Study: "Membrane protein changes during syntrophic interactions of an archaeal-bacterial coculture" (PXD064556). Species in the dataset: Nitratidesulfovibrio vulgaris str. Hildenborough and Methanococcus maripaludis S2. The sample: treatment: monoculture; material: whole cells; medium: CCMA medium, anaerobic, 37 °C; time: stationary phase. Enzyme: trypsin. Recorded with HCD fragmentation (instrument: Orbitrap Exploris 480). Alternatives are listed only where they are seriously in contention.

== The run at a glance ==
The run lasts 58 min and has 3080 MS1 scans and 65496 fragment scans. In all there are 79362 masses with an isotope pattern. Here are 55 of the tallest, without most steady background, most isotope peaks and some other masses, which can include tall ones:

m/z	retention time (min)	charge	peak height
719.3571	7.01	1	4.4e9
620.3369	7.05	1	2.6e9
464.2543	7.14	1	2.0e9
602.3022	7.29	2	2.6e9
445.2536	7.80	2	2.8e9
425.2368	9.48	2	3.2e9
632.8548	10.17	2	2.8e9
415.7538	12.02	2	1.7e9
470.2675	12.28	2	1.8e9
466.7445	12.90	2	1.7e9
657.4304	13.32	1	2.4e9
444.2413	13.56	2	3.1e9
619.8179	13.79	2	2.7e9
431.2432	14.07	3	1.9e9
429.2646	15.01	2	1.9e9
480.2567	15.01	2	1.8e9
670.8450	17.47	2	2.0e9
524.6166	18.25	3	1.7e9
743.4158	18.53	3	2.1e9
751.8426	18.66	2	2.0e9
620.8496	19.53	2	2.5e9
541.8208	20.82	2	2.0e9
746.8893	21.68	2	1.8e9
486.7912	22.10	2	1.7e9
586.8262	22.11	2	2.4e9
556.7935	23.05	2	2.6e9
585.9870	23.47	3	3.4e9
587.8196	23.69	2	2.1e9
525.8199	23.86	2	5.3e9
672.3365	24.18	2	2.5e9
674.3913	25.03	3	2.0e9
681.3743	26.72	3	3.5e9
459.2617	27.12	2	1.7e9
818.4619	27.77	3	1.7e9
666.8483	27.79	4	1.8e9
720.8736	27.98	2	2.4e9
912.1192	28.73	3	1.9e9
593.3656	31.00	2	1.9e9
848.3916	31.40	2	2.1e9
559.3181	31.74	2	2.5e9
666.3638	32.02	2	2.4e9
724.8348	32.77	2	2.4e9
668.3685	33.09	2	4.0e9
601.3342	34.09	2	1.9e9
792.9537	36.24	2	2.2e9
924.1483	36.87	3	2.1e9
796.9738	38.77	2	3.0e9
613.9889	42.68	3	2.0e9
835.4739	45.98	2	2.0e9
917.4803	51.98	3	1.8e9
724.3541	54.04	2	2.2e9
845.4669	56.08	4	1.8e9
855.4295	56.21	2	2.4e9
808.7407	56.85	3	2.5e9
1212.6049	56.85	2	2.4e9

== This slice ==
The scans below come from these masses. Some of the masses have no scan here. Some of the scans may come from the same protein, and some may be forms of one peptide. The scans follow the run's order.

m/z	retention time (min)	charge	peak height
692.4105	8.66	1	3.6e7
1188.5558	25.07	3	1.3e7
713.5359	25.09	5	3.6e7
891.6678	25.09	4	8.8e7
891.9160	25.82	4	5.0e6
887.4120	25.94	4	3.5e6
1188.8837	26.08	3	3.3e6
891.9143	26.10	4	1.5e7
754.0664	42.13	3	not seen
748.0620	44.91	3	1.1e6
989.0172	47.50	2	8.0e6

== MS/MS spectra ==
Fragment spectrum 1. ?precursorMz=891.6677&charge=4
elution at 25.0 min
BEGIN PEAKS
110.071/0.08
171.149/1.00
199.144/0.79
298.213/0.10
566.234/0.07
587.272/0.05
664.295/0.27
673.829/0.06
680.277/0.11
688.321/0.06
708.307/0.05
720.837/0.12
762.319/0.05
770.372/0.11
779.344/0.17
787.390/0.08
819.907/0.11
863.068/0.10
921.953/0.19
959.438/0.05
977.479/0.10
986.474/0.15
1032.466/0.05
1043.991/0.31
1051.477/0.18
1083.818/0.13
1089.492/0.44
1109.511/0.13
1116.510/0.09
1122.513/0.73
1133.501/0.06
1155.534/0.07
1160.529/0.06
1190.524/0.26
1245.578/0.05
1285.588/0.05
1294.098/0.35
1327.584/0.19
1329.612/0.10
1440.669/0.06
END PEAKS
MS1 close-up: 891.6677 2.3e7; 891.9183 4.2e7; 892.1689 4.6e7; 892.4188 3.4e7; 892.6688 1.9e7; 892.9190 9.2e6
Suggested sequence: VVVNGNADHAPGNTMDEGFVVIHGSSGDVTGHSMR (confident)
From: Glutamate synthase large subunit archaeal subunit 3 (MMP0082, Q6M136)
Ions assigned: imm(H) = 110.07; a2 = 171.15; b2 = 199.14; b3 = 298.21; y5 = 587.27; y13 2+ = 664.30; b14 2+ = 673.83; y6 = 688.32; y14 2+ = 720.84; y15 2+ = 770.37; y7 = 787.39; y16 2+ = 819.91; y25 3+ = 863.07; y18 2+ = 921.95; y9 = 959.44; b10 = 977.48; y19 2+ = 986.47; y30 3+ = 1032.47; y20 2+ = 1043.99; y31 3+ = 1051.48; y32 3+ = 1089.49; y21 2+ = 1109.51; y33 3+ = 1122.51; y11 = 1133.50; y34 3+ = 1155.53; y12 = 1190.52; y25-NH3 2+ = 1285.59; y25 2+ = 1294.10; y13 = 1327.58; y26 2+ = 1329.61; y14 = 1440.67

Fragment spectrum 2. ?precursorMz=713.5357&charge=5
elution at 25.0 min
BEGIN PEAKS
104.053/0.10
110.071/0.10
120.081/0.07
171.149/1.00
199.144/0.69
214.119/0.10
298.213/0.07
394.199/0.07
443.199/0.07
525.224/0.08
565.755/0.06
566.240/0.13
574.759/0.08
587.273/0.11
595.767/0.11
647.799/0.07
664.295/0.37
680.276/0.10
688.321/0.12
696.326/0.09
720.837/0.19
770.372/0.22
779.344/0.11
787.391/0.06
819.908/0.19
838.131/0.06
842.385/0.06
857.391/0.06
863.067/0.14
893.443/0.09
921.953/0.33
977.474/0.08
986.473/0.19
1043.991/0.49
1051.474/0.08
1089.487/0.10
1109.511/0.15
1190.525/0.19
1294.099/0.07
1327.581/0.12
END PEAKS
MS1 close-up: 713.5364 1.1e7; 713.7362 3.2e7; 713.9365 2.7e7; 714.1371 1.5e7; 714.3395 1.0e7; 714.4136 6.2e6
The same neutral mass as scan 1, at another charge and at about the same time. The peaks in common include scan 1's y18 2+, y19 2+, y20 2+, y21 2+, y25 2+, y25 3+, y31 3+ and y32 3+.
Suggested sequence: VVVNGNADHAPGNTMDEGFVVIHGSSGDVTGHSMR (confident)
From: Glutamate synthase large subunit archaeal subunit 3 (MMP0082, Q6M136)
Ions assigned: imm(M) = 104.05; imm(H) = 110.07; imm(F) = 120.08; a2 = 171.15; b2 = 199.14; int. VN = 214.12; b3 = 298.21; y7 2+ = 394.20; y13 3+ = 443.20; y5 = 587.27; y12 2+ = 595.77; y13 2+ = 664.30; y6 = 688.32; y20 3+ = 696.33; y14 2+ = 720.84; y15 2+ = 770.37; y7 = 787.39; y16 2+ = 819.91; y25 3+ = 863.07; y17 2+ = 893.44; y18 2+ = 921.95; b10 = 977.47; y19 2+ = 986.47; y20 2+ = 1043.99; y31 3+ = 1051.47; y32 3+ = 1089.49; y21 2+ = 1109.51; y12 = 1190.53; y25 2+ = 1294.10; y13 = 1327.58

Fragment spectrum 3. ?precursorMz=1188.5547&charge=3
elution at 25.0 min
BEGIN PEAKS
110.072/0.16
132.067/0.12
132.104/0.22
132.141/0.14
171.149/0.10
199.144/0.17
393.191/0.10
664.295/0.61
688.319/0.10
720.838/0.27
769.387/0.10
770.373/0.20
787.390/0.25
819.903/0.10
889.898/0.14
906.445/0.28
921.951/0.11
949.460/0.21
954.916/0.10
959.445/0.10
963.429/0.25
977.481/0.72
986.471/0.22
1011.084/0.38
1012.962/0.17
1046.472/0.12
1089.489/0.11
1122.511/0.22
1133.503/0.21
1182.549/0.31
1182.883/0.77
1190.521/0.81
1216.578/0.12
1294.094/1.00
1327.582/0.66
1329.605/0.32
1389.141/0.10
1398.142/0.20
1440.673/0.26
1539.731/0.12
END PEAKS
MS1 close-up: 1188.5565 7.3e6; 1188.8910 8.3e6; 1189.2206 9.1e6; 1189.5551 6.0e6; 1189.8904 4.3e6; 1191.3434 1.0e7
The same neutral mass as scan 2, in a different charge state and at about the same time. The peaks in common include scan 2's y13 2+, y14 2+, y15 2+, y16 2+, y18 2+, y19 2+, y25 2+ and y32 3+.
Suggested sequence: VVVNGNADHAPGNTMDEGFVVIHGSSGDVTGHSMR (confident)
From: Glutamate synthase large subunit archaeal subunit 3 (MMP0082, Q6M136)
Ions assigned: imm(H) = 110.07; a2 = 171.15; b2 = 199.14; y3 = 393.19; y13 2+ = 664.30; y6 = 688.32; y14 2+ = 720.84; b8 = 769.39; y15 2+ = 770.37; y7 = 787.39; y16 2+ = 819.90; b18 2+ = 889.90; b9 = 906.45; y18 2+ = 921.95; b19-NH3 2+ = 954.92; y9 = 959.45; b19 2+ = 963.43; b10 = 977.48; y19 2+ = 986.47; b20 2+ = 1012.96; y10 = 1046.47; y32 3+ = 1089.49; y33 3+ = 1122.51; y11 = 1133.50; prec-H2O 3+ = 1182.55; prec-NH3 3+ = 1182.88; y12 = 1190.52; y25 2+ = 1294.09; y13 = 1327.58; y26 2+ = 1329.61; b28 2+ = 1389.14; y27 2+ = 1398.14; y14 = 1440.67; y15 = 1539.73

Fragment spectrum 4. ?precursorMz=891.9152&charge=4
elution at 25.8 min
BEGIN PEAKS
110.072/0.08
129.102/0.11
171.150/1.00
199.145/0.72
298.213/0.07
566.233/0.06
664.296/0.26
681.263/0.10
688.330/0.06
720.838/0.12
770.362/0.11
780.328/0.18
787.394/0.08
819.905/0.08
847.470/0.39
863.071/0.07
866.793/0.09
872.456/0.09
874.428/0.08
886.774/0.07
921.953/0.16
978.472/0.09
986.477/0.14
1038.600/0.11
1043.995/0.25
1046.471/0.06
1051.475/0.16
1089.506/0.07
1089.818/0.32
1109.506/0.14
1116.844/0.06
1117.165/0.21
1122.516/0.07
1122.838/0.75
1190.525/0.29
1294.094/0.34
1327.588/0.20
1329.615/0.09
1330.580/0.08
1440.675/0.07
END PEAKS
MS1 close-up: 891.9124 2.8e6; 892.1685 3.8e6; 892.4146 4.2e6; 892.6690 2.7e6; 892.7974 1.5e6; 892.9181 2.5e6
Against scan 3, this peptide measures about 0.99 Da heavier. The peaks in common include scan 3's y13 2+, y14, y14 2+, y16 2+, y18 2+, y19 2+, y25 2+ and y26 2+. Moved by the same mass, divided by the ion's charge: that scan's b8 to 770.36, b10 to 978.47, y32 3+ to 1089.82, y33 3+ to 1122.84.
Suggested sequence: VVVN[Deamidated]GNADHAPGNTMDEGFVVIHGSSGDVTGHSMR (likely); else VVVNGN[Deamidated]ADHAPGNTMDEGFVVIHGSSGDVTGHSMR (unlikely)
These differ only in where the modification sits.
From: Glutamate synthase large subunit archaeal subunit 3 (MMP0082, Q6M136)
Ions assigned, assuming the first: imm(H) = 110.07; a2 = 171.15; b2 = 199.15; b3 = 298.21; y13 2+ = 664.30; y6 = 688.33; y14 2+ = 720.84; b8 = 770.36; y7 = 787.39; y16 2+ = 819.91; y25 3+ = 863.07; y18 2+ = 921.95; b10 = 978.47; y19 2+ = 986.48; y20 2+ = 1044.00; y10 = 1046.47; y31 3+ = 1051.48; y32 3+ = 1089.82; y21 2+ = 1109.51; y33 3+ = 1122.84; y12 = 1190.53; y25 2+ = 1294.09; y13 = 1327.59; y26 2+ = 1329.62; y14 = 1440.68

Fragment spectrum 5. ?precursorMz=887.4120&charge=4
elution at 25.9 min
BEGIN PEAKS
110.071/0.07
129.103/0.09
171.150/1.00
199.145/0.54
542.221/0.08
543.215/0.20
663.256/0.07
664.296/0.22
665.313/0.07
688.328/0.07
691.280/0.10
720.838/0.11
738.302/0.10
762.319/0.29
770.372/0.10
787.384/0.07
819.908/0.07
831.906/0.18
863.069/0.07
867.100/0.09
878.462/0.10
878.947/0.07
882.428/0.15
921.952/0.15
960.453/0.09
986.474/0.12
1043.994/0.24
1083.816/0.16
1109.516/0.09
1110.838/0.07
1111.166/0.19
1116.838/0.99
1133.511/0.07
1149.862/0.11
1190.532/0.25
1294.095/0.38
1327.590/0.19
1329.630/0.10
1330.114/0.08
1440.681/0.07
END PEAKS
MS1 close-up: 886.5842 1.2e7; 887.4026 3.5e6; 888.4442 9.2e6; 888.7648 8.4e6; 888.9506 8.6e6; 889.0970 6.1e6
Suggested sequence: VVVN[Ammonia-loss]GNADHAPGNTMDEGFVVIHGSSGDVTGHSMR (unlikely); else VVVNGN[Ammonia-loss]ADHAPGNTMDEGFVVIHGSSGDVTGHSMR (unlikely)
These differ only in where the modification sits.
From: Glutamate synthase large subunit archaeal subunit 3 (MMP0082, Q6M136), if the peptide is right
Ions assigned, assuming the first: imm(H) = 110.07; a2 = 171.15; b2 = 199.15; y13 2+ = 664.30; b14 2+ = 665.31; y6 = 688.33; y14 2+ = 720.84; y15 2+ = 770.37; y7 = 787.38; y16 2+ = 819.91; y25 3+ = 863.07; b27 3+ = 882.43; y18 2+ = 921.95; b10 = 960.45; y19 2+ = 986.47; y20 2+ = 1043.99; y32 3+ = 1083.82; y21 2+ = 1109.52; y33 3+ = 1116.84; y11 = 1133.51; y34 3+ = 1149.86; y12 = 1190.53; y25 2+ = 1294.10; y13 = 1327.59; b14 = 1329.63; y14 = 1440.68

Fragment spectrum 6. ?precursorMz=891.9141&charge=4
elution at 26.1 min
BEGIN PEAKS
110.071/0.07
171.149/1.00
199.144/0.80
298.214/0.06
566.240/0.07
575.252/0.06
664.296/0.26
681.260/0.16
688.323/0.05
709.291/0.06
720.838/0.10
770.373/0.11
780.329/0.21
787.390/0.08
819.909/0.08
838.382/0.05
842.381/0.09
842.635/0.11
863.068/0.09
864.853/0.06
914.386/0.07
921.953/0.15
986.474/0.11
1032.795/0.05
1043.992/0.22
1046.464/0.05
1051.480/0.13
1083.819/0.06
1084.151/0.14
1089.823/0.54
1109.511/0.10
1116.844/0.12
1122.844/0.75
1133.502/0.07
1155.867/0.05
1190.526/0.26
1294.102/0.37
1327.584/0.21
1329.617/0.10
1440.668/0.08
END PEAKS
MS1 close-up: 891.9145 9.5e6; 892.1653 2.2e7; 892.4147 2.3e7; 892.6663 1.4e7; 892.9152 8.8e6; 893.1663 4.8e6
Relative to scan 3, the neutral mass is about 0.99 Da heavier. Shared peaks include that scan's y13 2+, y14, y14 2+, y16 2+, y18 2+, y19 2+, y25 2+ and y26 2+. Shifted by that mass, divided by the ion's charge: scan 3's b8 to 770.37, y32 3+ to 1089.82, y33 3+ to 1122.84.
Suggested sequence: VVVN[Deamidated]GNADHAPGNTMDEGFVVIHGSSGDVTGHSMR (possible); else VVVNGN[Deamidated]ADHAPGNTMDEGFVVIHGSSGDVTGHSMR (unlikely); else VVVNGNADHAPGNTMDEGFVVIHGSSGDVTGHSMR selected as M+1 (unlikely); else VVVNGNADHAPGN[Deamidated]TMDEGFVVIHGSSGDVTGHSMR (unlikely)
From: Glutamate synthase large subunit archaeal subunit 3 (MMP0082, Q6M136)
Ions assigned, assuming the first: imm(H) = 110.07; a2 = 171.15; b2 = 199.14; b3 = 298.21; y13 2+ = 664.30; y6 = 688.32; y14 2+ = 720.84; b8 = 770.37; y7 = 787.39; y16 2+ = 819.91; y33 4+ = 842.38; y33 4+ isotope = 842.64; y25 3+ = 863.07; y18 2+ = 921.95; y19 2+ = 986.47; y20 2+ = 1043.99; y10 = 1046.46; y31 3+ = 1051.48; y32 3+ = 1089.82; y21 2+ = 1109.51; y33 3+ = 1122.84; y11 = 1133.50; y34 3+ = 1155.87; y12 = 1190.53; y25 2+ = 1294.10; y13 = 1327.58; y26 2+ = 1329.62; y14 = 1440.67

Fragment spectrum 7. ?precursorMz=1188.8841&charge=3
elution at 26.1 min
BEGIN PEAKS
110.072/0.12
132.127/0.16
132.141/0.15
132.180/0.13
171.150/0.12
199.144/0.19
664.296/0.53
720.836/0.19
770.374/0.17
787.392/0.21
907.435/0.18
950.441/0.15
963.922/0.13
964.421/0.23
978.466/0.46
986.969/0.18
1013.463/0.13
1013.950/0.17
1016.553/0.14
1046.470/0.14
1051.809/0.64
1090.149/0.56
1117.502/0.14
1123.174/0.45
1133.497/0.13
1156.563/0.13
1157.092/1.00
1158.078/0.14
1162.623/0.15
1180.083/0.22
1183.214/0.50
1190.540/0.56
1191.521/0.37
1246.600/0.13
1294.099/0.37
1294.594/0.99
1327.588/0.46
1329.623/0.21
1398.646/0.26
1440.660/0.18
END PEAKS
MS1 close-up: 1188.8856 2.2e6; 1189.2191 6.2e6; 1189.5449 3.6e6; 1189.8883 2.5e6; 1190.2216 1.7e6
Relative to scan 3, the neutral mass is about 0.99 Da heavier. Recurring here: that scan's y11, y12, y13, y13 2+, y14, y14 2+, y25 2+ and y26 2+. Moved by the same mass, divided by the ion's charge: that scan's b8 to 770.37, b9 to 907.44, b10 to 978.47, b19 2+ to 963.92, b20 2+ to 1013.46.
Suggested sequence: VVVN[Deamidated]GNADHAPGNTMDEGFVVIHGSSGDVTGHSMR (likely); else VVVNGN[Deamidated]ADHAPGNTMDEGFVVIHGSSGDVTGHSMR (unlikely)
These differ only in where the modification sits.
From: Glutamate synthase large subunit archaeal subunit 3 (MMP0082, Q6M136), if the peptide is right
Ions assigned, assuming the first: imm(H) = 110.07; a2 = 171.15; b2 = 199.14; y13 2+ = 664.30; y14 2+ = 720.84; b8 = 770.37; y7 = 787.39; b9 = 907.44; b19 2+ = 963.92; b19 2+ isotope = 964.42; b10 = 978.47; b20 2+ = 1013.46; y10 = 1046.47; y11 = 1133.50; prec-NH3 3+ = 1183.21; y12 = 1190.54; b13 = 1246.60; y25 2+ = 1294.10; b26-H2O 2+ = 1294.59; y13 = 1327.59; y26 2+ = 1329.62; y14 = 1440.66

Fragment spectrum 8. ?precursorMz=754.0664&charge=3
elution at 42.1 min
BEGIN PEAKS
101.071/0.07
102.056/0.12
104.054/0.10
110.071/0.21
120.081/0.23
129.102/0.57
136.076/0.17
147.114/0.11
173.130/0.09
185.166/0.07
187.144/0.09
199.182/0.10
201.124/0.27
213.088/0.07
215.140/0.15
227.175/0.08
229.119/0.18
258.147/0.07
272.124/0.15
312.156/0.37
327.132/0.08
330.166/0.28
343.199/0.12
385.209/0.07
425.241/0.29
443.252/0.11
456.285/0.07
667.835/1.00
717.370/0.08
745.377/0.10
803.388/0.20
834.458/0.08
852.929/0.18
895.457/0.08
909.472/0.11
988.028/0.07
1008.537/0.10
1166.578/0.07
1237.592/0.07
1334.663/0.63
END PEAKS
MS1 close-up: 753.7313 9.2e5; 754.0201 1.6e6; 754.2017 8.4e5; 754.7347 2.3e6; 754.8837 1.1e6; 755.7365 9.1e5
Suggested sequence: DLTIIVN[Deamidated]GVPGGDLGMFMKGPK (probable)
From: Glutamate synthase large subunit archaeal subunit 3 (MMP0082, Q6M136)
Ions assigned: imm(M) = 104.05; imm(F) = 120.08; y1-H2O = 129.10; y1 = 147.11; int. LT-CO = 187.14; int. II-CO = 199.18; a2 = 201.12; int. LT = 215.14; int. II = 227.18; b2 = 229.12; int. VN[Deamidated]G = 272.12; b3-H2O = 312.16; int. PGGD = 327.13; b3 = 330.17; int. IVN[Deamidated]G = 385.21; b4-H2O = 425.24; b4 = 443.25; y13 2+ = 667.84; y14 2+ = 717.37; y16 2+ = 803.39; y17 2+ = 852.93; y8 = 895.46; y18 2+ = 909.47; y9 = 1008.54; y13 = 1334.66

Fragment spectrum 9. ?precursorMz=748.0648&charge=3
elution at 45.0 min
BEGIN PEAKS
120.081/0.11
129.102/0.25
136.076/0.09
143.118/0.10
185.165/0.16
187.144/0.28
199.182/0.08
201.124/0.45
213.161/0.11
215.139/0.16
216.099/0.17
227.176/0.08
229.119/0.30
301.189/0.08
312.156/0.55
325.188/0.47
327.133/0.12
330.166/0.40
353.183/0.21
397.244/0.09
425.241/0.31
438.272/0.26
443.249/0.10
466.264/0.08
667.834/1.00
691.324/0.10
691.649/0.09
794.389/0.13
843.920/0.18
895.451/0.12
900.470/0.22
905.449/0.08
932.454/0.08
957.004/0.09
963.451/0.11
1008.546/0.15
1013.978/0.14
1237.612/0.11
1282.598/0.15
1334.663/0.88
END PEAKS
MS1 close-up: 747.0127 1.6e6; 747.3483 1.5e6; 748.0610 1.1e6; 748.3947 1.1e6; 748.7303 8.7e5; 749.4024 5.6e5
Suggested sequence: DLTIIVN[Ammonia-loss]GVPGGDLGMFMKGPK (possible)
From: Glutamate synthase large subunit archaeal subunit 3 (MMP0082, Q6M136), if the peptide is right
Ions assigned: imm(F) = 120.08; y1-H2O = 129.10; int. IV-CO = 185.17; int. LT-CO = 187.14; int. II-CO = 199.18; a2 = 201.12; int. IV = 213.16; int. LT = 215.14; int. II = 227.18; b2 = 229.12; y3 = 301.19; b3-H2O = 312.16; int. PGGD = 327.13; b3 = 330.17; int. VN[Ammonia-loss]GV = 353.18; b4-H2O = 425.24; b4 = 443.25; y13 2+ = 667.83; y16 2+ = 794.39; y17 2+ = 843.92; y8 = 895.45; y18 2+ = 900.47; y19 2+ = 957.00; y9 = 1008.55; y12 = 1237.61; y13 = 1334.66

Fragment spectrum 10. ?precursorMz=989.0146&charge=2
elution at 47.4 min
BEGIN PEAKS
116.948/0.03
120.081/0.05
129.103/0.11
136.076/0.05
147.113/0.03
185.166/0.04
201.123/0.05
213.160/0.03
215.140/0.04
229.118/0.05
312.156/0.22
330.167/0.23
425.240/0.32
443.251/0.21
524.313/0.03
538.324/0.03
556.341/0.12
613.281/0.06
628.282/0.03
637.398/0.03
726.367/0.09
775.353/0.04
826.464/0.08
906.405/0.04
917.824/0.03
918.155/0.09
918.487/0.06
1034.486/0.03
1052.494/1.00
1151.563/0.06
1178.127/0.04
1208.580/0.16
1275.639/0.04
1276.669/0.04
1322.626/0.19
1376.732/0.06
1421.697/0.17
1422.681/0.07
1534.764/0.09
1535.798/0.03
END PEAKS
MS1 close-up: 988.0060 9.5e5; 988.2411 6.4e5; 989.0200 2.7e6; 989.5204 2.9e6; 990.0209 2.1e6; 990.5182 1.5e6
Compared with scan 8, this peptide measures about 283.16 Da lighter. Shared peaks include scan 8's b2, b3, b4 and y1.
Suggested sequence: DLTIIVNGVPGGDLGMFMK (confident)
From: Glutamate synthase large subunit archaeal subunit 3 (MMP0082, Q6M136)
Ions assigned: imm(F) = 120.08; y1-H2O = 129.10; y1 = 147.11; int. IV-CO = 185.17; a2 = 201.12; int. IV = 213.16; int. LT = 215.14; b2 = 229.12; b3-H2O = 312.16; b3 = 330.17; b4-H2O = 425.24; b4 = 443.25; b5-H2O = 538.32; b5 = 556.34; y5 = 613.28; b6-H2O = 637.40; y6 = 726.37; b8 = 826.46; y10-H2O = 1034.49; y10 = 1052.49; y11 = 1151.56; y12 = 1208.58; y13 = 1322.63; y14 = 1421.70; y15 = 1534.76; b16-NH3 = 1535.80

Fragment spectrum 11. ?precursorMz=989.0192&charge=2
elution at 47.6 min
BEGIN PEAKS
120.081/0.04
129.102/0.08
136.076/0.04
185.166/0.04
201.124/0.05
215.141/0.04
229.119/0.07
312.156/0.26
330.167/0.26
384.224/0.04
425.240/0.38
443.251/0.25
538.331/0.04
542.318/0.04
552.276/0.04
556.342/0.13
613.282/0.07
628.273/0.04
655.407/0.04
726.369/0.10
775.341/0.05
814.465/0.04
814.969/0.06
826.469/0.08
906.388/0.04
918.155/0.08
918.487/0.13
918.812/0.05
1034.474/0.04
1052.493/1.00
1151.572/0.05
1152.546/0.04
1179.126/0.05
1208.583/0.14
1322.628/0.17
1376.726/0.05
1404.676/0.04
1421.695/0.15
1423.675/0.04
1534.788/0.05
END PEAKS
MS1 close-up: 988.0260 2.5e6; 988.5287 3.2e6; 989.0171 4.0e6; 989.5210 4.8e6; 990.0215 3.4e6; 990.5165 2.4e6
Same precursor as scan 10 and at about the same time. Recurring here: scan 10's y5, y6, y10, y11, y12, y13, y14 and y15.
Suggested sequence: DLTIIVNGVPGGDLGMFMK (confident)
From: Glutamate synthase large subunit archaeal subunit 3 (MMP0082, Q6M136)
Ions assigned: imm(F) = 120.08; y1-H2O = 129.10; a2 = 201.12; int. LT = 215.14; b2 = 229.12; b3-H2O = 312.16; b3 = 330.17; int. IVNG = 384.22; b4-H2O = 425.24; b4 = 443.25; b5-H2O = 538.33; b5 = 556.34; y5 = 613.28; b6 = 655.41; y6 = 726.37; b8 = 826.47; y10-H2O = 1034.47; y10 = 1052.49; y11 = 1151.57; y12 = 1208.58; y13 = 1322.63; y14-NH3 = 1404.68; y14 = 1421.70; y15 = 1534.79

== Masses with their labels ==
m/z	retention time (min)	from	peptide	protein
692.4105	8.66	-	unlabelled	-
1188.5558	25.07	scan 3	VVVNGNADHAPGNTMDEGFVVIHGSSGDVTGHSMR	Glutamate synthase large subunit archaeal subunit 3 (Q6M136)
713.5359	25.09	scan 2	VVVNGNADHAPGNTMDEGFVVIHGSSGDVTGHSMR	Glutamate synthase large subunit archaeal subunit 3 (Q6M136)
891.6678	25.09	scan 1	VVVNGNADHAPGNTMDEGFVVIHGSSGDVTGHSMR	Glutamate synthase large subunit archaeal subunit 3 (Q6M136)
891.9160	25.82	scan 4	VVVN[Deamidated]GNADHAPGNTMDEGFVVIHGSSGDVTGHSMR (site uncertain)	Glutamate synthase large subunit archaeal subunit 3 (Q6M136)
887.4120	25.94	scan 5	VVVN[Ammonia-loss]GNADHAPGNTMDEGFVVIHGSSGDVTGHSMR (only a guess)	Glutamate synthase large subunit archaeal subunit 3 (Q6M136), if the peptide is right
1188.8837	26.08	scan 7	VVVN[Deamidated]GNADHAPGNTMDEGFVVIHGSSGDVTGHSMR (uncertain)	Glutamate synthase large subunit archaeal subunit 3 (Q6M136), if the peptide is right
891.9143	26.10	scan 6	VVVN[Deamidated]GNADHAPGNTMDEGFVVIHGSSGDVTGHSMR (modification uncertain)	Glutamate synthase large subunit archaeal subunit 3 (Q6M136)
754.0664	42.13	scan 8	DLTIIVN[Deamidated]GVPGGDLGMFMKGPK	Glutamate synthase large subunit archaeal subunit 3 (Q6M136)
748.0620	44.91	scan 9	DLTIIVN[Ammonia-loss]GVPGGDLGMFMKGPK (only a guess)	Glutamate synthase large subunit archaeal subunit 3 (Q6M136), if the peptide is right
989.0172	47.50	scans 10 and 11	DLTIIVNGVPGGDLGMFMK	Glutamate synthase large subunit archaeal subunit 3 (Q6M136)

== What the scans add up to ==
- Scans 1, 2, 3, 4, 6, 8, 10 and 11: 3 peptides of Glutamate synthase large subunit archaeal subunit 3 (MMP0082, Q6M136). These scans cover residues 59-115 of its 263 residues. Scans 5, 7 and 9 may belong here too.